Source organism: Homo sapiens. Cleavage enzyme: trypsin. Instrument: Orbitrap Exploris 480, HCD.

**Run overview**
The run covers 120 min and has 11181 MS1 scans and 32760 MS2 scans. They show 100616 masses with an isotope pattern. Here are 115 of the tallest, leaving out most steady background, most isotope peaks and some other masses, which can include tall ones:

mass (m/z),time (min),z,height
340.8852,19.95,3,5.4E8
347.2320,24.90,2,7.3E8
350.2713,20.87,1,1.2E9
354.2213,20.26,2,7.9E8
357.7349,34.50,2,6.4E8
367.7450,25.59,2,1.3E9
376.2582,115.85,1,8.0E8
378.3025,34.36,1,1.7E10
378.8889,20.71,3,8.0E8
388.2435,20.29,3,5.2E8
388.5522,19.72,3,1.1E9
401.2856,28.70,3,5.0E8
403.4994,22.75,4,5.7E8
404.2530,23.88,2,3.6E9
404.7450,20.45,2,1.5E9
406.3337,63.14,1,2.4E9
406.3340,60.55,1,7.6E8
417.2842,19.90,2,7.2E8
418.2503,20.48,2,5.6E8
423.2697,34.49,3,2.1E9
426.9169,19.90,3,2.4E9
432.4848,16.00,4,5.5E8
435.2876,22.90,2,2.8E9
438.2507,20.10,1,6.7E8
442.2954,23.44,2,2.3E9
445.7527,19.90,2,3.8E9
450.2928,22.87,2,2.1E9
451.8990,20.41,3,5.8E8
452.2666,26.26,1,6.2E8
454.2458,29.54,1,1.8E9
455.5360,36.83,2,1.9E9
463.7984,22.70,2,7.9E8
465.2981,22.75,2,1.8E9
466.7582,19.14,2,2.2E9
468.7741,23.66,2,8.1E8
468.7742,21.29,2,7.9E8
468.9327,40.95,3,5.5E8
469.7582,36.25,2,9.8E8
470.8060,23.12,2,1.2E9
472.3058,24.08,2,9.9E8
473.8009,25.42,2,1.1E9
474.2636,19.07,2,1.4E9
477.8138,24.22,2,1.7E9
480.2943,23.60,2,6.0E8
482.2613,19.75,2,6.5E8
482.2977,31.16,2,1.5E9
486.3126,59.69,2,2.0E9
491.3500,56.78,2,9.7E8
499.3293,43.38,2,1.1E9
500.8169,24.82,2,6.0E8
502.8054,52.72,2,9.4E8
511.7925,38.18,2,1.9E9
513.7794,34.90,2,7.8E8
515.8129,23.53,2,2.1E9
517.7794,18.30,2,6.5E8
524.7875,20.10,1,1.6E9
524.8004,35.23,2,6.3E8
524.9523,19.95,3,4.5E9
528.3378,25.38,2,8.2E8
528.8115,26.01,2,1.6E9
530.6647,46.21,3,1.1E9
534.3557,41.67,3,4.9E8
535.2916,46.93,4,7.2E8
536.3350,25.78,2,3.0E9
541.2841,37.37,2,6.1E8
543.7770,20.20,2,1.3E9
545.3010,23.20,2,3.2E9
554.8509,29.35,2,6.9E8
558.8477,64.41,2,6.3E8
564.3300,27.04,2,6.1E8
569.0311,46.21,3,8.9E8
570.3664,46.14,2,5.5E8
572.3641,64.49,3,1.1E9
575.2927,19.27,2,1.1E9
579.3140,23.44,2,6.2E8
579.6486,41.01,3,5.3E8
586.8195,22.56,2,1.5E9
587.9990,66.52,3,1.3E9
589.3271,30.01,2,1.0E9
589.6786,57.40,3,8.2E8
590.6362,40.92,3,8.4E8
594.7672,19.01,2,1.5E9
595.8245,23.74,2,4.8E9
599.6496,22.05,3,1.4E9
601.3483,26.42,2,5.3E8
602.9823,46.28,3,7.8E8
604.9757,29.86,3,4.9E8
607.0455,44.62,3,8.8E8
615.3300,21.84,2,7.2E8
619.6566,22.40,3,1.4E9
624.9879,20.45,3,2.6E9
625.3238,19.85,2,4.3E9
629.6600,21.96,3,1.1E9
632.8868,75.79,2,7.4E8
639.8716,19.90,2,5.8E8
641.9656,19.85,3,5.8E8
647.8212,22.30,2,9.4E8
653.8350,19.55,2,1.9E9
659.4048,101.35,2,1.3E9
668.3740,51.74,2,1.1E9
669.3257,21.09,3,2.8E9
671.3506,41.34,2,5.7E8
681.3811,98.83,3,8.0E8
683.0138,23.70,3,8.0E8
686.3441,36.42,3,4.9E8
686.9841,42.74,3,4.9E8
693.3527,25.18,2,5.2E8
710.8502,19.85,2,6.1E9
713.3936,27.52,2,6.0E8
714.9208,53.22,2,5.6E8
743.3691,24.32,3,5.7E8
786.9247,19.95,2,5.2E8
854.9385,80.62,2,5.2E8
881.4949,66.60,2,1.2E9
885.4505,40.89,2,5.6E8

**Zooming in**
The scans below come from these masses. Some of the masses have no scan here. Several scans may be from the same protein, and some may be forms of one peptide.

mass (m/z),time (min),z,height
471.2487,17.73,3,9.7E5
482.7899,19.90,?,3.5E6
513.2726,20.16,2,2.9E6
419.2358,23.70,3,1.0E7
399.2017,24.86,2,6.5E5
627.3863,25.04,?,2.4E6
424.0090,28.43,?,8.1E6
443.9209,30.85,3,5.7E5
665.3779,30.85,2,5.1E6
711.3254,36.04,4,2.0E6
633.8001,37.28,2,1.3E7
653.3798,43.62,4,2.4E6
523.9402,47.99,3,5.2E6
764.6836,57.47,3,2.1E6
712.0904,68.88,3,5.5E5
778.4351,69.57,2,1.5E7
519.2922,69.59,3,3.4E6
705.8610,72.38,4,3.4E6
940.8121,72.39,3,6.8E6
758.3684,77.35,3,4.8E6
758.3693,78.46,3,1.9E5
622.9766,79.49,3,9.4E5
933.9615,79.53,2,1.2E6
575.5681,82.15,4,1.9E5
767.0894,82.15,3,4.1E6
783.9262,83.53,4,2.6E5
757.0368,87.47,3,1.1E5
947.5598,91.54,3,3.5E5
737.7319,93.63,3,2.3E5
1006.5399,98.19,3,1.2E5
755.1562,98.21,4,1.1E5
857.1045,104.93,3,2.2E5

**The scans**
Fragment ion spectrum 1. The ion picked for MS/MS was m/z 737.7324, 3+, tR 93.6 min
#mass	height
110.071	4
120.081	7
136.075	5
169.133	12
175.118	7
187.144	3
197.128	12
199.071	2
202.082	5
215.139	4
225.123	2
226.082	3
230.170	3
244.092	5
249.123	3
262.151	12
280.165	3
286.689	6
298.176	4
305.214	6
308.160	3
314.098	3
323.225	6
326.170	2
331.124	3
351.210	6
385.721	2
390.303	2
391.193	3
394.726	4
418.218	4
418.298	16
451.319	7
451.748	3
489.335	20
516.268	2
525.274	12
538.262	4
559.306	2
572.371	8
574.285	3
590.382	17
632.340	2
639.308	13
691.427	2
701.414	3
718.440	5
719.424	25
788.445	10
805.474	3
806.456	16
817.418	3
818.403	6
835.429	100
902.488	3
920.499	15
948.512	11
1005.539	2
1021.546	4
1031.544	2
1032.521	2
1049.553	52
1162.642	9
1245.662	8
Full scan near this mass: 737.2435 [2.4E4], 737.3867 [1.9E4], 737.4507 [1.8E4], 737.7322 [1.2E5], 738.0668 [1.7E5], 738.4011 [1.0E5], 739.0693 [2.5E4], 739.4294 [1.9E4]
Top candidate: [+304.2071]-LATQ[+0.9840]SNEITIPVTFESR
Estimated probability: 0.90
Alternatives: [+304.2071]-LATQSN[+0.9840]EITIPVTFESR - 0.10
The site of the modification is ambiguous.
Protein: Heat shock protein beta-1 (HSPB1, P04792)
Assigned peaks (first sequence): [(175.118, "y1"), (262.151, "y2"), (391.193, "y3"), (538.262, "y4"), (639.308, "y5"), (835.429, "y7"), (418.218, "y7(2+)"), (948.512, "y8"), (418.298, "b1"), (489.335, "b2"), (590.382, "b3"), (719.424, "b4"), (806.456, "b5"), (920.499, "b6"), (817.418, "y7-H2O"), (818.403, "y7-NH3"), (572.371, "b3-H2O"), (701.414, "b4-H2O"), (788.445, "b5-H2O"), (902.488, "b6-H2O"), (1032.521, "b7-NH3"), (1245.662, "b9-H2O"), (390.303, "a1"), (691.427, "a4"), (169.133, "int. PV-CO"), (187.144, "int. IT-CO"), (197.128, "int. PV"), (202.082, "int. SN"), (215.139, "int. IT"), (226.082, "int. NE-H2O"), (244.092, "int. NE"), (249.123, "int. TF"), (280.165, "int. PVT-H2O"), (298.176, "int. PVT"), (331.124, "int. Q[+0.9840]SN"), (574.285, "int. PVTFE"), (120.081, "imm F"), (305.214, "whole tag")]

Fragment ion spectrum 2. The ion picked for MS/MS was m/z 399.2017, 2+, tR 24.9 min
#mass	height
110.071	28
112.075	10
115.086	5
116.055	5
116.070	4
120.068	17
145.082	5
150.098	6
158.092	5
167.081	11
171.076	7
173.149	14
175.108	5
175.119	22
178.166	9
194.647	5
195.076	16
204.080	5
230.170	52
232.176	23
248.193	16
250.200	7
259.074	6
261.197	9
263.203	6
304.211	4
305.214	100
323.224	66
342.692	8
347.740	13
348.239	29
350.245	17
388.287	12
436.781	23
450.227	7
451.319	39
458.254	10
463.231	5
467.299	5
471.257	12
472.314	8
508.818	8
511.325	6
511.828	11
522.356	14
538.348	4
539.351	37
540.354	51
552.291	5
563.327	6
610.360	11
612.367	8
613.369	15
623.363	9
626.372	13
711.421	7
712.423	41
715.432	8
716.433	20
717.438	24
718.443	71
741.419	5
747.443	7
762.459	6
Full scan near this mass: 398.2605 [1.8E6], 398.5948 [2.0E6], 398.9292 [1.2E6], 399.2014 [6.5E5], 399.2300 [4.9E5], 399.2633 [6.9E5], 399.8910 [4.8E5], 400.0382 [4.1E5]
Top candidate: none found

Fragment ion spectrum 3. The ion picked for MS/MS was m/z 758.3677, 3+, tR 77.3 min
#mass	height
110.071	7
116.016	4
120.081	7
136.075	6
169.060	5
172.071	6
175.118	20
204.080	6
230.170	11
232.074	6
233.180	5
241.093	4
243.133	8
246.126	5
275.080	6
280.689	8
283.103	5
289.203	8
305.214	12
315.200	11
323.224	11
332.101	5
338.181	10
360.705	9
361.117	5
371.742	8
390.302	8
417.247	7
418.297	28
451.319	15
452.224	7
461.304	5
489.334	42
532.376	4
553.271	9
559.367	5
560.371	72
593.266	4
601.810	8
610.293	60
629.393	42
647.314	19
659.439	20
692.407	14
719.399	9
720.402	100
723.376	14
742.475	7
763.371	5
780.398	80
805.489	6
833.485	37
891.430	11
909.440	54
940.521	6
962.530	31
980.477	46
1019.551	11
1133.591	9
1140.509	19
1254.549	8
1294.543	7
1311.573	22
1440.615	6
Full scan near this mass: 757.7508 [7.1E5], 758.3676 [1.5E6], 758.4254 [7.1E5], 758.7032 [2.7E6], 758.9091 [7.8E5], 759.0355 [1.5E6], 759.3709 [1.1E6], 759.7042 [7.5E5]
Top candidate: [+304.2071]-LAAC[+57.0215]LEGNC[+57.0215]AEGLGTNYR
Estimated probability: 0.99
Protein: Prothrombin (F2, P00734)
Assigned peaks: [(175.118, "y1"), (338.181, "y2"), (452.224, "y3"), (553.271, "y4"), (610.293, "y5"), (723.376, "y6"), (780.398, "y7"), (909.440, "y8"), (980.477, "y9"), (1140.509, "y10"), (1254.549, "y11"), (1311.573, "y12"), (1440.615, "y13"), (418.297, "b1"), (489.334, "b2"), (560.371, "b3"), (720.402, "b4"), (833.485, "b5"), (962.530, "b6"), (1019.551, "b7"), (1133.591, "b8"), (593.266, "y5-NH3"), (763.371, "y7-NH3"), (891.430, "y8-H2O"), (1294.543, "y12-NH3"), (390.302, "a1"), (532.376, "a3"), (692.407, "a4"), (805.489, "a5"), (172.071, "int. GN"), (204.080, "int. AC[+57.0215]-CO"), (232.074, "int. AC[+57.0215]"), (243.133, "int. LE"), (275.080, "int. NC[+57.0215]"), (332.101, "int. GNC[+57.0215]"), (361.117, "int. C[+57.0215]AE"), (136.075, "imm Y"), (305.214, "whole tag")]

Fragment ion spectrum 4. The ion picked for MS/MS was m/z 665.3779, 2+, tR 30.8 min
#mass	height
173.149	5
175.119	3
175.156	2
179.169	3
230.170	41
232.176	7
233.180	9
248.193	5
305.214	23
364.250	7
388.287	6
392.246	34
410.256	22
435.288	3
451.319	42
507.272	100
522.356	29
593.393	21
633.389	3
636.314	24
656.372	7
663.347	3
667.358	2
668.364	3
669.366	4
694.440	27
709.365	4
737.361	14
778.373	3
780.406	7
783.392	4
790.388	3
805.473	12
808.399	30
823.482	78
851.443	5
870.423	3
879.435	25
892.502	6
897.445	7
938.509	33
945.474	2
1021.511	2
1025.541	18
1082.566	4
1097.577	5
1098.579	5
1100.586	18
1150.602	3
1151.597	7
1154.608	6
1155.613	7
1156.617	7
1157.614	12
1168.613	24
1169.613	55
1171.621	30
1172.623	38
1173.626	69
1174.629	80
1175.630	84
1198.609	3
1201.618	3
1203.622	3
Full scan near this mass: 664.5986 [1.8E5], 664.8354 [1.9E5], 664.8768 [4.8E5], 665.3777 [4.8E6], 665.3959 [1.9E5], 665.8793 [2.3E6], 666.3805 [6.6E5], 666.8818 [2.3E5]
Top candidate: [+304.2071]-SDETAAK[+304.2071]
Estimated probability: 0.99
Protein: Heat shock protein beta-1 (HSPB1, P04792)
Assigned peaks: [(451.319, "y1"), (522.356, "y2"), (593.393, "y3"), (694.440, "y4"), (823.482, "y5"), (938.509, "y6"), (392.246, "b1"), (507.272, "b2"), (636.314, "b3"), (737.361, "b4"), (808.399, "b5"), (879.435, "b6"), (805.473, "y5-H2O"), (790.388, "b5-H2O"), (364.250, "a1"), (709.365, "a4"), (780.406, "a5"), (851.443, "a6"), (656.372, "precursor-H2O(2+)"), (305.214, "whole tag")]

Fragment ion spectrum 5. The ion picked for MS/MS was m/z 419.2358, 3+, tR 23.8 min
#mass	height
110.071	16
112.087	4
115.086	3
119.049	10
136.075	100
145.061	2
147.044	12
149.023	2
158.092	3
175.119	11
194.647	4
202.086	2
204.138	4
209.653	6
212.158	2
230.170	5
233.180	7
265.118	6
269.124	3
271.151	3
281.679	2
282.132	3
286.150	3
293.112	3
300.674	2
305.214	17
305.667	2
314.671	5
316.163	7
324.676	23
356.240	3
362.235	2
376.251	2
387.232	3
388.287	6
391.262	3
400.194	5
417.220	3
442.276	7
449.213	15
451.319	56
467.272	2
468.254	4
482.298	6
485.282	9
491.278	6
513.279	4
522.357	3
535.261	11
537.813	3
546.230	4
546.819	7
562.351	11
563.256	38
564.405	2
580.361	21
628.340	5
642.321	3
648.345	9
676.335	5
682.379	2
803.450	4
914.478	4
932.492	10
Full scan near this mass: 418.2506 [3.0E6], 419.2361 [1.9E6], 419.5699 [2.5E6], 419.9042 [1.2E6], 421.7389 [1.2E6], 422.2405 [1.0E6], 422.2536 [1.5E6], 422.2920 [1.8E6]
Top candidate: YERNIEK[+304.2071]
Estimated probability: 0.99
Protein: Prothrombin (F2, P00734)
Assigned peaks: [(451.319, "y1"), (580.361, "y2"), (482.298, "y5(2+)"), (546.819, "y6(2+)"), (293.112, "b2"), (449.213, "b3"), (563.256, "b4"), (282.132, "b4(2+)"), (676.335, "b5"), (562.351, "y2-H2O"), (281.679, "y2-H2O(2+)"), (537.813, "y6-H2O(2+)"), (546.230, "b4-NH3"), (265.118, "a2"), (535.261, "a4"), (648.345, "a5"), (271.151, "int. RN"), (286.150, "int. ER"), (400.194, "int. ERN"), (513.279, "int. ERNI"), (112.087, "imm R-NH3"), (136.075, "imm Y"), (305.214, "whole tag")]

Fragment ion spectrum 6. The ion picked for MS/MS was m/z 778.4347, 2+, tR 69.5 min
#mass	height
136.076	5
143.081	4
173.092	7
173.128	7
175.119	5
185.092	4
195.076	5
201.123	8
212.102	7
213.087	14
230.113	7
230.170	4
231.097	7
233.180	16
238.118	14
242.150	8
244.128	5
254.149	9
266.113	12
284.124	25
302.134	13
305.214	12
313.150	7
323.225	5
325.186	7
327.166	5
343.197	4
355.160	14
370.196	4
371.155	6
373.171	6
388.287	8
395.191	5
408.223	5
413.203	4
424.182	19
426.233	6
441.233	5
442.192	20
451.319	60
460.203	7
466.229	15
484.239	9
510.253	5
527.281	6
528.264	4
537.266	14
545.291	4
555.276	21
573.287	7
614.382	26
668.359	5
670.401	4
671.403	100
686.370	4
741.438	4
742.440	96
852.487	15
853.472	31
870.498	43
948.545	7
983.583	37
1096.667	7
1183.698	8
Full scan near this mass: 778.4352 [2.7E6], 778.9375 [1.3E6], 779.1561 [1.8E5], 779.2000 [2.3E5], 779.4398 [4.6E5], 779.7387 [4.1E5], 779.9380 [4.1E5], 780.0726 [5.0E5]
Top candidate: ETAASLLQAGYK[+304.2071]
Estimated probability: 0.99
Protein: Prothrombin (F2, P00734)
Assigned peaks: [(451.319, "y1"), (614.382, "y2"), (671.403, "y3"), (742.440, "y4"), (870.498, "y5"), (983.583, "y6"), (1096.667, "y7"), (1183.698, "y8"), (231.097, "b2"), (302.134, "b3"), (373.171, "b4"), (460.203, "b5"), (573.287, "b6"), (686.370, "b7"), (853.472, "y5-NH3"), (213.087, "b2-H2O"), (284.124, "b3-H2O"), (355.160, "b4-H2O"), (442.192, "b5-H2O"), (555.276, "b6-H2O"), (668.359, "b7-H2O"), (545.291, "a6"), (143.081, "int. AA"), (173.092, "int. TA"), (173.128, "int. SL-CO"), (201.123, "int. SL"), (212.102, "int. AAS-H2O"), (230.113, "int. AAS"), (242.150, "int. LQ"), (244.128, "int. TAA"), (343.197, "int. AASL"), (136.076, "imm Y"), (305.214, "whole tag")]

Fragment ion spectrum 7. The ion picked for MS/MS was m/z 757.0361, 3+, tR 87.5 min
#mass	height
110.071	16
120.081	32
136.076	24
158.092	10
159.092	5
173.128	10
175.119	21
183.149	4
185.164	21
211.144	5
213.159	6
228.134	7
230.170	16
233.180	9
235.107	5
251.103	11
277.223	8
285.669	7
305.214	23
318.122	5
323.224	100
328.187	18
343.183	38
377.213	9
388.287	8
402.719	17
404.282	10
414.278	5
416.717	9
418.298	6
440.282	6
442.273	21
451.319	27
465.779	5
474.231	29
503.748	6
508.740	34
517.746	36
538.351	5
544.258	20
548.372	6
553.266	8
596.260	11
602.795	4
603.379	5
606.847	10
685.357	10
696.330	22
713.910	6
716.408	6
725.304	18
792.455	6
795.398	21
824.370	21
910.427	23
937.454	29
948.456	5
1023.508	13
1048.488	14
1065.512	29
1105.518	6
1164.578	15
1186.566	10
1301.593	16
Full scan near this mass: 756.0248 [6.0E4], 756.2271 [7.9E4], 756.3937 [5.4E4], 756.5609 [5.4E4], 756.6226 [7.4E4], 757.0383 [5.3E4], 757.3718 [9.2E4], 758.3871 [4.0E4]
Top candidate: [+304.2071]-HQDFN[+0.9840]SAVQLVENFC[+57.0215]R
Estimated probability: 0.99
Protein: Prothrombin (F2, P00734)
Assigned peaks: [(175.119, "y1"), (596.260, "y4"), (725.304, "y5"), (824.370, "y6"), (937.454, "y7"), (1065.512, "y8"), (1164.578, "y9"), (442.273, "b1"), (285.669, "b2(2+)"), (685.357, "b3"), (343.183, "b3(2+)"), (416.717, "b4(2+)"), (474.231, "b5(2+)"), (517.746, "b6(2+)"), (1105.518, "b7"), (553.266, "b7(2+)"), (602.795, "b8(2+)"), (158.092, "y1-NH3"), (318.122, "y2-NH3"), (1048.488, "y8-NH3"), (508.740, "b6-H2O(2+)"), (544.258, "b7-H2O(2+)"), (414.278, "a1"), (185.164, "int. LV-CO"), (213.159, "int. LV"), (228.134, "int. VQ"), (440.282, "int. VQLV"), (110.071, "imm H"), (120.081, "imm F"), (305.214, "whole tag")]

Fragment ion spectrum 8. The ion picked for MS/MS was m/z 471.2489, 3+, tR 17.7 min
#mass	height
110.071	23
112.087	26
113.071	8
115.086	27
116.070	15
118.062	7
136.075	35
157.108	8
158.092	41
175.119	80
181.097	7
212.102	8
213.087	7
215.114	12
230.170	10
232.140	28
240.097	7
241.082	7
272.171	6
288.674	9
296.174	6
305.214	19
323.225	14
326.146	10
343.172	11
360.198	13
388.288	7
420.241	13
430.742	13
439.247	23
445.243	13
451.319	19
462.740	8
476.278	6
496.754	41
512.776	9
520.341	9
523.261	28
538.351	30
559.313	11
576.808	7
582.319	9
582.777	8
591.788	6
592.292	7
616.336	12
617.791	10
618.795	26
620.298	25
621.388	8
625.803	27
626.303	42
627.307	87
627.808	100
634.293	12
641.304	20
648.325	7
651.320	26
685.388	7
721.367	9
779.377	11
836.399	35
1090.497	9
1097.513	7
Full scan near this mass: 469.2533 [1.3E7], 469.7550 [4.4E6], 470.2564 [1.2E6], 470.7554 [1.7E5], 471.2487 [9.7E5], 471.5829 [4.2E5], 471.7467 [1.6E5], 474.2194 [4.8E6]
Top candidate: [+304.2071]-DRGQQYQGR
Estimated probability: 0.99
Protein: Prothrombin (F2, P00734)
Assigned peaks: [(175.119, "y1"), (232.140, "y2"), (360.198, "y3"), (523.261, "y4"), (651.320, "y5"), (779.377, "y6"), (836.399, "y7"), (496.754, "y8(2+)"), (420.241, "b1"), (288.674, "b2(2+)"), (445.243, "b5(2+)"), (157.108, "y1-H2O"), (158.092, "y1-NH3"), (215.114, "y2-NH3"), (343.172, "y3-NH3"), (634.293, "y5-NH3"), (559.313, "b2-NH3"), (616.336, "b3-NH3"), (112.087, "imm R-NH3"), (136.075, "imm Y"), (305.214, "whole tag")]

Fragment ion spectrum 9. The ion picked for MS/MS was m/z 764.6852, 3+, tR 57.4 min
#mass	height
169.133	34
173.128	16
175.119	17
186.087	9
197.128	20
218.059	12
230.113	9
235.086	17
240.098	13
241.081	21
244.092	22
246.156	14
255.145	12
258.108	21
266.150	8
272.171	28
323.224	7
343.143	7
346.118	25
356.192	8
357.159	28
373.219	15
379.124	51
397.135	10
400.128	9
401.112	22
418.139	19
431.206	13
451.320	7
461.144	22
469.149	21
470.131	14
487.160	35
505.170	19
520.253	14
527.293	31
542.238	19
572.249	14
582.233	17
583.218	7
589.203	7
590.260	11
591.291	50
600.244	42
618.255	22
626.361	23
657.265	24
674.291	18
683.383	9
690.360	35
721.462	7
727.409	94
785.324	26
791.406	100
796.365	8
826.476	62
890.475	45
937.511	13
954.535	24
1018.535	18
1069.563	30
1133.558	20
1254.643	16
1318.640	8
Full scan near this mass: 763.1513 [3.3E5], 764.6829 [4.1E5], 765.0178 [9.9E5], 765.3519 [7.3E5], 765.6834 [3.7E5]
Top candidate: QEC[+57.0215]SIPVC[+57.0215]GQDQVTVAM[+15.9949]TPR
Estimated probability: 0.99
Protein: Prothrombin (F2, P00734)
Assigned peaks: [(175.119, "y1"), (272.171, "y2"), (373.219, "y3"), (520.253, "y4"), (591.291, "y5"), (690.360, "y6"), (791.406, "y7"), (890.475, "y8"), (1018.535, "y9"), (1133.558, "y10"), (1318.640, "y12"), (258.108, "b2"), (418.139, "b3"), (505.170, "b4"), (618.255, "b5"), (255.145, "y2-NH3"), (356.192, "y3-NH3"), (527.293, "y5-CH4SO"), (626.361, "y6-CH4SO"), (727.409, "y7-CH4SO"), (826.476, "y8-CH4SO"), (954.535, "y9-CH4SO"), (1069.563, "y10-CH4SO"), (1254.643, "y12-CH4SO"), (240.098, "b2-H2O"), (241.081, "b2-NH3"), (400.128, "b3-H2O"), (401.112, "b3-NH3"), (487.160, "b4-H2O"), (600.244, "b5-H2O"), (796.365, "b7-H2O"), (230.113, "a2"), (590.260, "a5"), (169.133, "int. PV-CO"), (186.087, "int. GQ"), (197.128, "int. PV"), (218.059, "int. C[+57.0215]G"), (244.092, "int. QD"), (346.118, "int. C[+57.0215]GQ"), (357.159, "int. PVC[+57.0215]"), (461.144, "int. C[+57.0215]GQD"), (542.238, "int. PVC[+57.0215]GQ"), (657.265, "int. PVC[+57.0215]GQD")]

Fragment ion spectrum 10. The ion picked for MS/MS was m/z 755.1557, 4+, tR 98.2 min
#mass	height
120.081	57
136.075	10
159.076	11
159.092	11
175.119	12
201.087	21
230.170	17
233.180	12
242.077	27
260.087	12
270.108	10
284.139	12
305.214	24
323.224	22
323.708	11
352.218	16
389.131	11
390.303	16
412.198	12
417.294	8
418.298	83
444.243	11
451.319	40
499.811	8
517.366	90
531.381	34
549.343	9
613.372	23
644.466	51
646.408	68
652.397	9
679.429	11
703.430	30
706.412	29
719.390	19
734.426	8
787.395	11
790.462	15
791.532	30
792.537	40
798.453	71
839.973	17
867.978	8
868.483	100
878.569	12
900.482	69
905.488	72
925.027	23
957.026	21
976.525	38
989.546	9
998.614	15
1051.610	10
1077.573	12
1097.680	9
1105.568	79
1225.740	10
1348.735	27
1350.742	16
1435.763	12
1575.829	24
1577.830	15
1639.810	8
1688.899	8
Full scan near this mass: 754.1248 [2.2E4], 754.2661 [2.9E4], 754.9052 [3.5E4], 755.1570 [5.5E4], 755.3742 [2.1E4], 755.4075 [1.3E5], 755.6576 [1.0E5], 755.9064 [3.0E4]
Top candidate: [+304.2071]-IVEGSDAEIGM[+15.9949]SPWQVMLFRK[+304.2071]
Estimated probability: 0.99
Protein: Prothrombin (F2, P00734)
Assigned peaks: [(451.319, "y1"), (998.614, "y5"), (499.811, "y5(2+)"), (1097.680, "y6"), (549.343, "y6(2+)"), (1225.740, "y7"), (613.372, "y7(2+)"), (706.412, "y8(2+)"), (798.453, "y10(2+)"), (900.482, "y12(2+)"), (957.026, "y13(2+)"), (418.298, "b1"), (517.366, "b2"), (646.408, "b3"), (703.430, "b4"), (790.462, "b5"), (905.488, "b6"), (976.525, "b7"), (1105.568, "b8"), (868.483, "y12-CH4SO(2+)"), (925.027, "y13-CH4SO(2+)"), (390.303, "a1"), (1077.573, "a8"), (201.087, "int. AE"), (242.077, "int. GSD-H2O"), (260.087, "int. GSD"), (284.139, "int. PW"), (389.131, "int. EGSD"), (412.198, "int. PWQ"), (120.081, "imm F"), (159.092, "imm W"), (305.214, "whole tag")]

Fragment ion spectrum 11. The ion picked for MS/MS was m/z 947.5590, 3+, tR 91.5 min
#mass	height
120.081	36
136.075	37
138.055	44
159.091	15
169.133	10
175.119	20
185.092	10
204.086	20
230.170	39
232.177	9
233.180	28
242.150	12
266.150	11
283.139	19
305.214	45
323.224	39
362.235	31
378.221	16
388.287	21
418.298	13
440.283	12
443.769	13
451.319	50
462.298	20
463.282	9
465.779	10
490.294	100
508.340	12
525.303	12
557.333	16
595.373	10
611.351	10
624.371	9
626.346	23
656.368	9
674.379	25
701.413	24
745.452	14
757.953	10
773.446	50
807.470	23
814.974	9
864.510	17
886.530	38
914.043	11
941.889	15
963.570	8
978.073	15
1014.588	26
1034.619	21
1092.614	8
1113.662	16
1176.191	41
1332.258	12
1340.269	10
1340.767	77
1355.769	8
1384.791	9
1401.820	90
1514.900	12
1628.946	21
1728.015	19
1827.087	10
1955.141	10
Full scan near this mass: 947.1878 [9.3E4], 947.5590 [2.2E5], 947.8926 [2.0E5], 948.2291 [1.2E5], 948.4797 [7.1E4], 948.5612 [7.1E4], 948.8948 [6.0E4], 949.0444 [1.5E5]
Top candidate: [+304.2071]-GQPSVLQVVNLPIVERPVC[+57.0215]K[+304.2071]
Estimated probability: 0.99
Protein: Prothrombin (F2, P00734)
Assigned peaks: [(451.319, "y1"), (611.351, "y2"), (807.470, "y4"), (963.570, "y5"), (1092.614, "y6"), (1401.820, "y9"), (701.413, "y9(2+)"), (1514.900, "y10"), (757.953, "y10(2+)"), (1628.946, "y11"), (814.974, "y11(2+)"), (1728.015, "y12"), (864.510, "y12(2+)"), (1827.087, "y13"), (914.043, "y13(2+)"), (1955.141, "y14"), (978.073, "y14(2+)"), (1034.619, "y15(2+)"), (1176.191, "y18(2+)"), (362.235, "b1"), (490.294, "b2"), (674.379, "b4"), (773.446, "b5"), (886.530, "b6"), (1014.588, "b7"), (1113.662, "b8"), (1384.791, "y9-NH3"), (656.368, "b4-H2O"), (462.298, "a2"), (745.452, "a5"), (941.889, "precursor-NH3(3+)"), (185.092, "int. PS"), (242.150, "int. LQ"), (440.283, "int. VLQV"), (525.303, "int. PSVLQ"), (624.371, "int. PSVLQV"), (305.214, "whole tag")]

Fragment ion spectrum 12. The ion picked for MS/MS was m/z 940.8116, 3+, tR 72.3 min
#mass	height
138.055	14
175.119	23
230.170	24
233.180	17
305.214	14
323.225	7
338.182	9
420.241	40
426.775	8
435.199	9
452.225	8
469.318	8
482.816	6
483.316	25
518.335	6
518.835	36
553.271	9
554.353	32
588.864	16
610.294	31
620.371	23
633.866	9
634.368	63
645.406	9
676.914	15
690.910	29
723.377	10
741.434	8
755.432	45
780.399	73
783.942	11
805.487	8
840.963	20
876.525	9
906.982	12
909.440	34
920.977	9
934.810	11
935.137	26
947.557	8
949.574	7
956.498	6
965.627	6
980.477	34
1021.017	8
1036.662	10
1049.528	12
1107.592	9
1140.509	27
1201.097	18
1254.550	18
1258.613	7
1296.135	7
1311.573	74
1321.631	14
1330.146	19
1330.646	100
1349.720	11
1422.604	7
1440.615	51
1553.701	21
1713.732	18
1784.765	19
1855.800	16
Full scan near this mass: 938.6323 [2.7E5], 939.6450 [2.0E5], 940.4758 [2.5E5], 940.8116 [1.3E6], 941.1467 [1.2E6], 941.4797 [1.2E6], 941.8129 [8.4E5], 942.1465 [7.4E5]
Relative to scan 3, this peptide measures about 547.33 Da heavier. Shared peaks include scan 3's y6, y7, y8, y9, y10, y11, y12 and y13. Moved by the same mass: scan 3's b1 to 965.627 (b3 here), b2 to 1036.662 (b4 here).
Top candidate: [+304.2071]-DK[+304.2071]LAAC[+57.0215]LEGNC[+57.0215]AEGLGTNYR
Estimated probability: 0.99
Protein: Prothrombin (F2, P00734)
Assigned peaks: [(175.119, "y1"), (338.182, "y2"), (452.225, "y3"), (553.271, "y4"), (610.294, "y5"), (723.377, "y6"), (780.399, "y7"), (909.440, "y8"), (980.477, "y9"), (1140.509, "y10"), (1254.550, "y11"), (1311.573, "y12"), (1440.615, "y13"), (1553.701, "y14"), (1713.732, "y15"), (1784.765, "y16"), (1855.800, "y17"), (1201.097, "y19(2+)"), (420.241, "b1"), (426.775, "b2(2+)"), (965.627, "b3"), (483.316, "b3(2+)"), (1036.662, "b4"), (518.835, "b4(2+)"), (554.353, "b5(2+)"), (634.368, "b6(2+)"), (690.910, "b7(2+)"), (755.432, "b8(2+)"), (783.942, "b9(2+)"), (840.963, "b10(2+)"), (920.977, "b11(2+)"), (956.498, "b12(2+)"), (1021.017, "b13(2+)"), (1049.528, "b14(2+)"), (435.199, "y3-NH3"), (1422.604, "y13-H2O"), (934.810, "precursor-H2O(3+)"), (935.137, "precursor-NH3(3+)"), (305.214, "whole tag")]

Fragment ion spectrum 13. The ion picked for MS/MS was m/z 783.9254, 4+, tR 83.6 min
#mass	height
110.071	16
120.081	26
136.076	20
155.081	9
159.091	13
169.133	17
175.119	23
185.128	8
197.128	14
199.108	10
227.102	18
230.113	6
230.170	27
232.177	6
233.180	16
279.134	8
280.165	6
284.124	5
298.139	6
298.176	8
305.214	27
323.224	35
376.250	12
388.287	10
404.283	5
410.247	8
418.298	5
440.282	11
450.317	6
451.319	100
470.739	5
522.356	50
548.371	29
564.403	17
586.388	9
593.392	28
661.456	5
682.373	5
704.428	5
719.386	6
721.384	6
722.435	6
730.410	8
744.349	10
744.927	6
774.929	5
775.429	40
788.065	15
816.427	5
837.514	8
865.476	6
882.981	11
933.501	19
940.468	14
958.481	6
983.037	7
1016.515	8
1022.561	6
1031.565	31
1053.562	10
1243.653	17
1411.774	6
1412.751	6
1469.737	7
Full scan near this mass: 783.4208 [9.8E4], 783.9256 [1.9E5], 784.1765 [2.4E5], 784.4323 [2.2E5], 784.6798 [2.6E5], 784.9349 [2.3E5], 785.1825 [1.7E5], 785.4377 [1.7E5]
Top candidate: LATQSNEITIPVTFESRAQLGGPEAAK[+304.2071]
Estimated probability: 0.99
Protein: Heat shock protein beta-1 (HSPB1, P04792)
Assigned peaks: [(451.319, "y1"), (522.356, "y2"), (593.392, "y3"), (722.435, "y4"), (410.247, "y5(2+)"), (744.927, "y12(2+)"), (882.981, "y14(2+)"), (933.501, "y15(2+)"), (983.037, "y16(2+)"), (1031.565, "y17(2+)"), (185.128, "b2"), (744.349, "b7"), (958.481, "b9"), (704.428, "y4-H2O"), (1022.561, "y17-H2O(2+)"), (940.468, "b9-H2O"), (1053.562, "b10-H2O"), (280.165, "int. PVT-H2O"), (284.124, "int. GPE"), (298.139, "int. PEA"), (298.176, "int. PVT"), (120.081, "imm F"), (305.214, "whole tag")]

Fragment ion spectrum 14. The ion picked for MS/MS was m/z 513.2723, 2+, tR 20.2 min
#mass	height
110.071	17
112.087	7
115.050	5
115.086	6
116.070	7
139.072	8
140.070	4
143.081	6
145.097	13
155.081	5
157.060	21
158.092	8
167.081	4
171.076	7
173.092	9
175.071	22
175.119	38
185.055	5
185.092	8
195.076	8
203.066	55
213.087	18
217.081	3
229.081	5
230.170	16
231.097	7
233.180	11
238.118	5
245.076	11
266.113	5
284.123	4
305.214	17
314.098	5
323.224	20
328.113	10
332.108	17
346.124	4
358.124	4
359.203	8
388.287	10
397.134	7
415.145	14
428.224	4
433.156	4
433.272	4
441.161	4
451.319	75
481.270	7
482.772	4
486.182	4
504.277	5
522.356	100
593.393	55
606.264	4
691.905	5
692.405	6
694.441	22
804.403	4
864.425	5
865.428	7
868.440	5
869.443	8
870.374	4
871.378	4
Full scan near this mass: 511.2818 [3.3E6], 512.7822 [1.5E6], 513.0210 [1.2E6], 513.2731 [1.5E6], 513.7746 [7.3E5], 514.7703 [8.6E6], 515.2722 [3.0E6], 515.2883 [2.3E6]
Against scan 4, this peptide measures about 304.21 Da lighter. Recurring here: scan 4's y1, y2, y3 and y4. Moved by the same mass: that scan's b2 to 203.066, b3 to 332.108, b4 to 433.156.
Top candidate: SDETAAK[+304.2071]
Estimated probability: 0.98
Protein: Heat shock protein beta-1 (HSPB1, P04792)
Assigned peaks: [(451.319, "y1"), (522.356, "y2"), (593.393, "y3"), (694.441, "y4"), (203.066, "b2"), (332.108, "b3"), (433.156, "b4"), (185.055, "b2-H2O"), (314.098, "b3-H2O"), (415.145, "b4-H2O"), (486.182, "b5-H2O"), (175.071, "a2"), (115.086, "int. AA-CO"), (143.081, "int. AA"), (145.097, "int. TA-CO"), (155.081, "int. TA-H2O"), (173.092, "int. TA"), (213.087, "int. ET-H2O"), (217.081, "int. DE-CO"), (231.097, "int. ET"), (245.076, "int. DE"), (328.113, "int. DET-H2O"), (346.124, "int. DET"), (305.214, "whole tag")]

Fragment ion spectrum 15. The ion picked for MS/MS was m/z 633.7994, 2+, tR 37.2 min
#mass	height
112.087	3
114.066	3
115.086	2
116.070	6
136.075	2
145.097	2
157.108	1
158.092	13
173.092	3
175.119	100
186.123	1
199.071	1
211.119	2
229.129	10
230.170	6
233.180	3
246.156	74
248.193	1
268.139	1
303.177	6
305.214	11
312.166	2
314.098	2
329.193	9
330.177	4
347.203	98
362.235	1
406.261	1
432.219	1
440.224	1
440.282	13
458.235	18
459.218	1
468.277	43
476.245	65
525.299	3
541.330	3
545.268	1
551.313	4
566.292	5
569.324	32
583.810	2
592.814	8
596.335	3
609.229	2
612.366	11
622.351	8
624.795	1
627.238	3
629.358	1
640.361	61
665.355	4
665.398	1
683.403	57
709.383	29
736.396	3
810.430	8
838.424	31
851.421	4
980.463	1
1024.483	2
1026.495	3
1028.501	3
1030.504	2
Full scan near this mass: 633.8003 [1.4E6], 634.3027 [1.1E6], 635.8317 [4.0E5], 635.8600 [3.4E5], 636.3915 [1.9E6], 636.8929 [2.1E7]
Top candidate: [+304.2071]-YTAC[+47.9847]ETAR
Estimated probability: 0.90
Protein: Prothrombin (F2, P00734)
Assigned peaks: [(175.119, "y1"), (246.156, "y2"), (347.203, "y3"), (476.245, "y4"), (627.238, "y5"), (468.277, "b1"), (569.324, "b2"), (640.361, "b3"), (157.108, "y1-H2O"), (158.092, "y1-NH3"), (229.129, "y2-NH3"), (329.193, "y3-H2O"), (330.177, "y3-NH3"), (458.235, "y4-H2O"), (459.218, "y4-NH3"), (609.229, "y5-H2O"), (551.313, "b2-H2O"), (622.351, "b3-H2O"), (440.282, "a1"), (541.330, "a2"), (612.366, "a3"), (624.795, "precursor-H2O(2+)"), (145.097, "int. TA-CO"), (173.092, "int. TA"), (112.087, "imm R-NH3"), (136.075, "imm Y"), (305.214, "whole tag")]

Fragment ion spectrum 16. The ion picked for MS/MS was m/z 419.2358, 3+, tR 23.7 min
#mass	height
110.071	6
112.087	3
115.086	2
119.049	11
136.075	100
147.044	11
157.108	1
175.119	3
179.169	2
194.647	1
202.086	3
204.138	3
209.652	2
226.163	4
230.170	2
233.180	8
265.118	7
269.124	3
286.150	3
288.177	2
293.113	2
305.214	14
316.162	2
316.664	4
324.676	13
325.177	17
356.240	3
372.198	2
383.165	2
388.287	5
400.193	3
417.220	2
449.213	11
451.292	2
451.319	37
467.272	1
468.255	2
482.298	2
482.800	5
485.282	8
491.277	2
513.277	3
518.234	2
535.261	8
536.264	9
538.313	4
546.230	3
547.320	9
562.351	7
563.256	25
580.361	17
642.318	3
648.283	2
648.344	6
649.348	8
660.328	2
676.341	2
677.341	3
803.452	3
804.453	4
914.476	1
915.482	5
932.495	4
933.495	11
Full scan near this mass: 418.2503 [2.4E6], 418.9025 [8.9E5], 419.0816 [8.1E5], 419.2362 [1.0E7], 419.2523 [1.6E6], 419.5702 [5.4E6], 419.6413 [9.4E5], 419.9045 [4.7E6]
Same precursor as scan 5 and at about the same time. The peaks in common include that scan's b2, b3, b4, b5, y1, y2 and y5(2+).
Top candidate: YERNIEK[+304.2071]
Estimated probability: 0.95
Protein: Prothrombin (F2, P00734)
Assigned peaks: [(451.319, "y1"), (226.163, "y1(2+)"), (580.361, "y2"), (482.298, "y5(2+)"), (293.113, "b2"), (449.213, "b3"), (563.256, "b4"), (676.341, "b5"), (562.351, "y2-H2O"), (546.230, "b4-NH3"), (265.118, "a2"), (535.261, "a4"), (648.344, "a5"), (286.150, "int. ER"), (400.193, "int. ERN"), (513.277, "int. ERNI"), (112.087, "imm R-NH3"), (136.075, "imm Y"), (305.214, "whole tag")]

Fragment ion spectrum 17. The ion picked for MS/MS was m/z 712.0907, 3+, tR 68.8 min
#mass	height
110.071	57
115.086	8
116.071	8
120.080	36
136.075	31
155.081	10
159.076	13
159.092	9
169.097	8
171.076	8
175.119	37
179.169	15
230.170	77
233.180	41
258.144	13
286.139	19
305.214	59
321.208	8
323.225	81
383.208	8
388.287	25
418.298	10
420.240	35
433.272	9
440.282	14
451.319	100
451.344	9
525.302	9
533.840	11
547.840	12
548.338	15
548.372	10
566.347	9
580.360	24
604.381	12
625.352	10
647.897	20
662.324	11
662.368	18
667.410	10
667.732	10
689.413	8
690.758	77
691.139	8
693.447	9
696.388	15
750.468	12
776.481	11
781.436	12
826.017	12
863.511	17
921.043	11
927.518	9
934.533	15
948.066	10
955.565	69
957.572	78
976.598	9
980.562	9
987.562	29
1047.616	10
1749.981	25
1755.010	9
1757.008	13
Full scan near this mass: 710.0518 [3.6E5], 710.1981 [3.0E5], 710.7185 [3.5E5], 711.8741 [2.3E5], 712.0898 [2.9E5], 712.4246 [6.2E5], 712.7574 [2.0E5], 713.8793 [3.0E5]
Top candidate: [+304.2071]-N[+0.9840]IEK[+304.2071]ISM[+15.9949]LEK[+304.2071]
Estimated probability: 0.99
Protein: Prothrombin (F2, P00734)
Assigned peaks: [(451.319, "y1"), (580.360, "y2"), (693.447, "y3"), (927.518, "y5"), (420.240, "b1"), (662.368, "b3"), (547.840, "b4(2+)"), (604.381, "b5(2+)"), (647.897, "b6(2+)"), (776.481, "y4-CH4SO"), (863.511, "y5-CH4SO"), (976.598, "y6-CH4SO"), (690.758, "precursor-CH4SO(3+)"), (305.214, "whole tag"), (548.338, "b4(2+) isotope")]

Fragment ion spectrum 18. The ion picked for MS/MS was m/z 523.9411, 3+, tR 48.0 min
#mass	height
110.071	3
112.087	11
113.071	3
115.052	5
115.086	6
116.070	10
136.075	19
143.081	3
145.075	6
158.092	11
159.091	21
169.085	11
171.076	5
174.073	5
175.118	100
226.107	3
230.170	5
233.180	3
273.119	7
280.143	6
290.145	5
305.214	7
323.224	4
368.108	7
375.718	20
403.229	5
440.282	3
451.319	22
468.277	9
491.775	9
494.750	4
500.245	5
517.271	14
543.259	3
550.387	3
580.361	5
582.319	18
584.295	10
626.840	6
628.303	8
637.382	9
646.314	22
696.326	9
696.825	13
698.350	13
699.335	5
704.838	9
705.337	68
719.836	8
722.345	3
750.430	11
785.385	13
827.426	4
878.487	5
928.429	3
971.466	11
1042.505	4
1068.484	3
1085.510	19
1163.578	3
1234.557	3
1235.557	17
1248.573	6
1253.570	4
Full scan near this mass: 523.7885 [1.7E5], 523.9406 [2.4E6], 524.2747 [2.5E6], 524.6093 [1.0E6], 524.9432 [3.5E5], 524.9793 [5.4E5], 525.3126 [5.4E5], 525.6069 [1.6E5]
Top candidate: [+304.2071]-YNWRENLDR
Estimated probability: 0.99
Protein: Prothrombin (F2, P00734)
Assigned peaks: [(175.118, "y1"), (290.145, "y2"), (403.229, "y3"), (517.271, "y4"), (646.314, "y5"), (494.750, "y7(2+)"), (468.277, "b1"), (582.319, "b2"), (584.295, "b6(2+)"), (698.350, "b8(2+)"), (158.092, "y1-NH3"), (273.119, "y2-NH3"), (500.245, "y4-NH3"), (628.303, "y5-H2O"), (785.385, "y6-NH3"), (971.466, "y7-NH3"), (1085.510, "y8-NH3"), (543.259, "y8-NH3(2+)"), (440.282, "a1"), (112.087, "imm R-NH3"), (136.075, "imm Y"), (159.091, "imm W"), (305.214, "whole tag")]

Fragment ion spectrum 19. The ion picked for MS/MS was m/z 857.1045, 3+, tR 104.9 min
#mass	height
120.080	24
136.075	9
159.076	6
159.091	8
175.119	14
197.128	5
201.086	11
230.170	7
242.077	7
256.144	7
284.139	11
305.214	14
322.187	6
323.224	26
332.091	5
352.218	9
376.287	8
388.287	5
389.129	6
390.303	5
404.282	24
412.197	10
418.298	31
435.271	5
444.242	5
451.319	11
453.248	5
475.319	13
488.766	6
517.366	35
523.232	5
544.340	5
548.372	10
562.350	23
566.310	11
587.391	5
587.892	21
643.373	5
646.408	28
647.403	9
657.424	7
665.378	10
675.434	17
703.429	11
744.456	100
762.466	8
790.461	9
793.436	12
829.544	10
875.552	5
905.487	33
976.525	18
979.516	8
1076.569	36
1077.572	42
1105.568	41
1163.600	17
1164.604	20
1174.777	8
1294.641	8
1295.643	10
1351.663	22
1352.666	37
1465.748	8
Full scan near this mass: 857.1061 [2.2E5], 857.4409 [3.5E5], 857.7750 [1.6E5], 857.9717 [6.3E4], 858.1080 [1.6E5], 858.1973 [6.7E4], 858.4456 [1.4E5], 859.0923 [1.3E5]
Against scan 10, this peptide measures about 448.30 Da lighter. Shared peaks include that scan's b1, b2, b3, b4, b5, b6, b7 and b8.
Top candidate: [+304.2071]-IVEGSDAEIGMSPWQVMLFR
Estimated probability: 0.99
Protein: Prothrombin (F2, P00734)
Assigned peaks: [(175.119, "y1"), (322.187, "y2"), (435.271, "y3"), (566.310, "y4"), (665.378, "y5"), (793.436, "y6"), (979.516, "y7"), (1076.569, "y8"), (1163.600, "y9"), (1294.641, "y10"), (1351.663, "y11"), (418.298, "b1"), (517.366, "b2"), (646.408, "b3"), (703.429, "b4"), (790.461, "b5"), (905.487, "b6"), (976.525, "b7"), (1105.568, "b8"), (390.303, "a1"), (675.434, "a4"), (762.466, "a5"), (1077.572, "a8"), (201.086, "int. AE"), (256.144, "int. PW-CO"), (284.139, "int. PW"), (389.129, "int. EGSD"), (412.197, "int. PWQ"), (120.080, "imm F"), (159.091, "imm W"), (305.214, "whole tag"), (1164.604, "y9 isotope"), (1295.643, "y10 isotope")]

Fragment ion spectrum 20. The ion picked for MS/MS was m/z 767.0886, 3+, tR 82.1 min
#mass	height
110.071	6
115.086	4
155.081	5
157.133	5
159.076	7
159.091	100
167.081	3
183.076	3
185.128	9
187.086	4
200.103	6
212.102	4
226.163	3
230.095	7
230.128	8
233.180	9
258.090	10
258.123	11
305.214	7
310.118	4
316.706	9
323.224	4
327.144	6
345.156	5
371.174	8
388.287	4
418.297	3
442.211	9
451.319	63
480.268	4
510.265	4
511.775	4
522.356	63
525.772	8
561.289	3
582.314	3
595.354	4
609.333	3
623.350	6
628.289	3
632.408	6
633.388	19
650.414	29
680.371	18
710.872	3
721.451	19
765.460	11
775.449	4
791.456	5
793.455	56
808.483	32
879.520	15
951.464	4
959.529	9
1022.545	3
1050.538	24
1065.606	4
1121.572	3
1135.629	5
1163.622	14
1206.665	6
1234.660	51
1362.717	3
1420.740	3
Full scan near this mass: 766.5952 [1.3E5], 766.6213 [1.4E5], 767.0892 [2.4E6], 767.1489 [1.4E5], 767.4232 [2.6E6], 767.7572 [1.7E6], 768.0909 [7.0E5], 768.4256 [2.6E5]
Top candidate: LAVTTHGLPC[+57.0215]LAWASAQAK[+304.2071]
Estimated probability: 0.99
Protein: Prothrombin (F2, P00734)
Assigned peaks: [(451.319, "y1"), (226.163, "y1(2+)"), (522.356, "y2"), (650.414, "y3"), (721.451, "y4"), (808.483, "y5"), (879.520, "y6"), (1065.606, "y7"), (185.128, "b2"), (623.350, "b6"), (680.371, "b7"), (793.455, "b8"), (1050.538, "b10"), (525.772, "b10(2+)"), (1163.622, "b11"), (582.314, "b11(2+)"), (1234.660, "b12"), (1420.740, "b13"), (710.872, "b13(2+)"), (632.408, "y3-H2O"), (633.388, "y3-NH3"), (791.456, "y5-NH3"), (775.449, "b8-H2O"), (157.133, "a2"), (595.354, "a6"), (765.460, "a8"), (1022.545, "a10"), (1135.629, "a11"), (1206.665, "a12"), (159.076, "int. AS"), (200.103, "int. AQ"), (230.095, "int. PC[+57.0215]-CO"), (230.128, "int. AW-CO"), (258.090, "int. PC[+57.0215]"), (258.123, "int. AW"), (345.156, "int. C[+57.0215]LA"), (371.174, "int. LPC[+57.0215]"), (442.211, "int. PC[+57.0215]LA"), (628.289, "int. PC[+57.0215]LAW"), (110.071, "imm H"), (159.091, "imm W"), (305.214, "whole tag")]

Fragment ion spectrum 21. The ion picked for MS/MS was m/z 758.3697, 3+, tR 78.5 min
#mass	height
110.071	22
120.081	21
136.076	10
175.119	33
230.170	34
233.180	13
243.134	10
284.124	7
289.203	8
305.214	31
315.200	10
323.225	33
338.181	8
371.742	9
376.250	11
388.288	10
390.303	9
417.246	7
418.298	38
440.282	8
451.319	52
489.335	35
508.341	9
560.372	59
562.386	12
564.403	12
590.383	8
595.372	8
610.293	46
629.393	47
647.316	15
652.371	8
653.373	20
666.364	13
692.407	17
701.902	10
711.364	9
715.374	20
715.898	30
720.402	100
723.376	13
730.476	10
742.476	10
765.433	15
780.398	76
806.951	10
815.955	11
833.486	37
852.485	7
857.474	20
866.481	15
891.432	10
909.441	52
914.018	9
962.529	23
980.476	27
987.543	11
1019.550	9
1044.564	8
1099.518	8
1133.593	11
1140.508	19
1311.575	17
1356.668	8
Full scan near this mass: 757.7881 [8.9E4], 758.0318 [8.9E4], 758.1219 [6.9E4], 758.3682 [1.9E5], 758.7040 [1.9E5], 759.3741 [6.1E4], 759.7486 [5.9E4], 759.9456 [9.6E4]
The same precursor as scan 3. Shared peaks include scan 3's y2, y5, y6, y7, y8, y9, y10 and y12.
Top candidate: [+304.2071]-LAAC[+57.0215]LEGNC[+57.0215]AEGLGTNYR
Estimated probability: 0.99
Protein: Prothrombin (F2, P00734)
Assigned peaks: [(175.119, "y1"), (338.181, "y2"), (610.293, "y5"), (723.376, "y6"), (780.398, "y7"), (909.441, "y8"), (980.476, "y9"), (1140.508, "y10"), (1311.575, "y12"), (418.298, "b1"), (489.335, "b2"), (560.372, "b3"), (720.402, "b4"), (833.486, "b5"), (962.529, "b6"), (1019.550, "b7"), (1133.593, "b8"), (891.432, "y8-H2O"), (390.303, "a1"), (692.407, "a4"), (243.134, "int. LE"), (136.076, "imm Y"), (305.214, "whole tag")]

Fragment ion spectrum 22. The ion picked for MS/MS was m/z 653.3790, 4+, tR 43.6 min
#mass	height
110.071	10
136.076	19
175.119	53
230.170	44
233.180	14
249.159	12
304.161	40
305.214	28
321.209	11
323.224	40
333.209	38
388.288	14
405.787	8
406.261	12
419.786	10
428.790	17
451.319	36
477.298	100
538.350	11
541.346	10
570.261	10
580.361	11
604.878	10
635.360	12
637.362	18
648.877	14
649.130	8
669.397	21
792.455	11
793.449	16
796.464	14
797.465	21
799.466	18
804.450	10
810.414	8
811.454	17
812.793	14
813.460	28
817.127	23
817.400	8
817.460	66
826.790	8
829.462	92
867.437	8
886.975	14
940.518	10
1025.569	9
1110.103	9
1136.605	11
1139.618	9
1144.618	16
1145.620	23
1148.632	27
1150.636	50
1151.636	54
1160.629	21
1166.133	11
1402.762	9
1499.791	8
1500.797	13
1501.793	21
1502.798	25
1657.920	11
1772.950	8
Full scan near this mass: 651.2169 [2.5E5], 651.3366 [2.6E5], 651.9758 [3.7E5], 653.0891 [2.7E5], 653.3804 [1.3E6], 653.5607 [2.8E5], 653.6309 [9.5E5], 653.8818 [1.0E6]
Top candidate: [+304.2071]-TK[+304.2071]DGVVEITGK[+304.2071]HEER
Estimated probability: 0.99
Protein: Heat shock protein beta-1 (HSPB1, P04792)
Assigned peaks: [(175.119, "y1"), (304.161, "y2"), (570.261, "y4"), (1160.629, "y7"), (637.362, "y8(2+)"), (1402.762, "y9"), (1657.920, "y12"), (829.462, "y12(2+)"), (1772.950, "y13"), (886.975, "y13(2+)"), (406.261, "b1"), (419.786, "b2(2+)"), (477.298, "b3(2+)"), (604.878, "b6(2+)"), (669.397, "b7(2+)"), (812.793, "b14(3+)"), (796.464, "b10-NH3(2+)"), (648.877, "precursor-H2O(4+)"), (649.130, "precursor-NH3(4+)"), (110.071, "imm H"), (305.214, "whole tag")]

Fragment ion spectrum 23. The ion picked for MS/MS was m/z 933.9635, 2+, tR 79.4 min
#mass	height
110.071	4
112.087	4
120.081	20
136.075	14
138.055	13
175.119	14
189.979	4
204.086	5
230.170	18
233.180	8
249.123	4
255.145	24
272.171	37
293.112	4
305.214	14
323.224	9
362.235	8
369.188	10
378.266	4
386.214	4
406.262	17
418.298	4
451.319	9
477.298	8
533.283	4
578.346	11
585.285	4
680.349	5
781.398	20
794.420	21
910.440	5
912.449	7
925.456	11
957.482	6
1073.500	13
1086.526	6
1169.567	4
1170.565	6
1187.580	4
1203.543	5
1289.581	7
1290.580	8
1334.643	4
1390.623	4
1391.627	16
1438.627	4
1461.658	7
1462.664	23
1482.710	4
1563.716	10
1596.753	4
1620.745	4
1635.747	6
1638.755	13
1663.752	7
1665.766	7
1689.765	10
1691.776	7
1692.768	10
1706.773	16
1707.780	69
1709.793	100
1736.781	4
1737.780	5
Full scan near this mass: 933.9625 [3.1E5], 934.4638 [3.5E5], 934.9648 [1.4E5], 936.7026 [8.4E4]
Top candidate: [+304.2071]-TATSEYQ[+0.9840]TFFNPR
Estimated probability: 0.99
Protein: Prothrombin (F2, P00734)
Assigned peaks: [(175.119, "y1"), (272.171, "y2"), (386.214, "y3"), (533.283, "y4"), (680.349, "y5"), (781.398, "y6"), (910.440, "y7"), (1073.500, "y8"), (1289.581, "y10"), (1390.623, "y11"), (1461.658, "y12"), (406.262, "b1"), (477.298, "b2"), (578.346, "b3"), (794.420, "b5"), (957.482, "b6"), (1086.526, "b7"), (1187.580, "b8"), (1334.643, "b9"), (255.145, "y2-NH3"), (369.188, "y3-NH3"), (1169.567, "b8-H2O"), (378.266, "a1"), (925.456, "precursor-NH3(2+)"), (112.087, "imm R-NH3"), (120.081, "imm F"), (136.075, "imm Y"), (305.214, "whole tag"), (1290.580, "y10 isotope")]

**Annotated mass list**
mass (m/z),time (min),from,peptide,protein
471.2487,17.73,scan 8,[+304.2071]-DRGQQYQGR,F2
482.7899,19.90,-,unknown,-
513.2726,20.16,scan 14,SDETAAK[+304.2071],HSPB1
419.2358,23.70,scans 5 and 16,YERNIEK[+304.2071],F2
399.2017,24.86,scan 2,unknown,-
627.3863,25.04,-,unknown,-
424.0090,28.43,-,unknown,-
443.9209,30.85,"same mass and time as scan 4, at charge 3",[+304.2071]-SDETAAK[+304.2071],HSPB1
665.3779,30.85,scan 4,[+304.2071]-SDETAAK[+304.2071],HSPB1
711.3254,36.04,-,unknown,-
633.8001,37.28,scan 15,[+304.2071]-YTAC[+47.9847]ETAR,F2
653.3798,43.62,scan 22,[+304.2071]-TK[+304.2071]DGVVEITGK[+304.2071]HEER,HSPB1
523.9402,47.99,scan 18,[+304.2071]-YNWRENLDR,F2
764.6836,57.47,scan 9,QEC[+57.0215]SIPVC[+57.0215]GQDQVTVAM[+15.9949]TPR,F2
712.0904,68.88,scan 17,[+304.2071]-N[+0.9840]IEK[+304.2071]ISM[+15.9949]LEK[+304.2071],F2
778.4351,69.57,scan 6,ETAASLLQAGYK[+304.2071],F2
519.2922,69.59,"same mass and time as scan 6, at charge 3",ETAASLLQAGYK[+304.2071],F2
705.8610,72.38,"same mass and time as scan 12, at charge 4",[+304.2071]-DK[+304.2071]LAAC[+57.0215]LEGNC[+57.0215]AEGLGTNYR,F2
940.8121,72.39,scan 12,[+304.2071]-DK[+304.2071]LAAC[+57.0215]LEGNC[+57.0215]AEGLGTNYR,F2
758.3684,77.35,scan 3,[+304.2071]-LAAC[+57.0215]LEGNC[+57.0215]AEGLGTNYR,F2
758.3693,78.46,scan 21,[+304.2071]-LAAC[+57.0215]LEGNC[+57.0215]AEGLGTNYR,F2
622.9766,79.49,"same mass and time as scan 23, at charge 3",[+304.2071]-TATSEYQ[+0.9840]TFFNPR,F2
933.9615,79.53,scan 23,[+304.2071]-TATSEYQ[+0.9840]TFFNPR,F2
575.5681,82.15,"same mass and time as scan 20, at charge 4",LAVTTHGLPC[+57.0215]LAWASAQAK[+304.2071],F2
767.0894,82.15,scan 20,LAVTTHGLPC[+57.0215]LAWASAQAK[+304.2071],F2
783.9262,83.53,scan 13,LATQSNEITIPVTFESRAQLGGPEAAK[+304.2071],HSPB1
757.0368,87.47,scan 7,[+304.2071]-HQDFN[+0.9840]SAVQLVENFC[+57.0215]R,F2
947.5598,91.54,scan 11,[+304.2071]-GQPSVLQVVNLPIVERPVC[+57.0215]K[+304.2071],F2
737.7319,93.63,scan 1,[+304.2071]-LATQ[+0.9840]SNEITIPVTFESR (site uncertain),HSPB1
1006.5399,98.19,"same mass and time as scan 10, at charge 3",[+304.2071]-IVEGSDAEIGM[+15.9949]SPWQVMLFRK[+304.2071],F2
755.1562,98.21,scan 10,[+304.2071]-IVEGSDAEIGM[+15.9949]SPWQVMLFRK[+304.2071],F2
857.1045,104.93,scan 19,[+304.2071]-IVEGSDAEIGMSPWQVMLFR,F2

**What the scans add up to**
- Scans 1, 4, 13, 14 and 22: 4 peptides of Heat shock protein beta-1 (HSPB1, P04792). These scans cover residues 113-127 and 172-205 of its 205 residues.
- Scans 3, 5, 6, 7, 8, 9, 10, 11, 12, 15, 16, 17, 18, 19, 20, 21 and 23: 15 peptides of Prothrombin (F2, P00734). These scans cover residues 87-94, 98-117, 179-198, 216-243, 248-263, 315-327, 364-384, 434-446, 453-461, 487-498 and 518-537 of its 622 residues.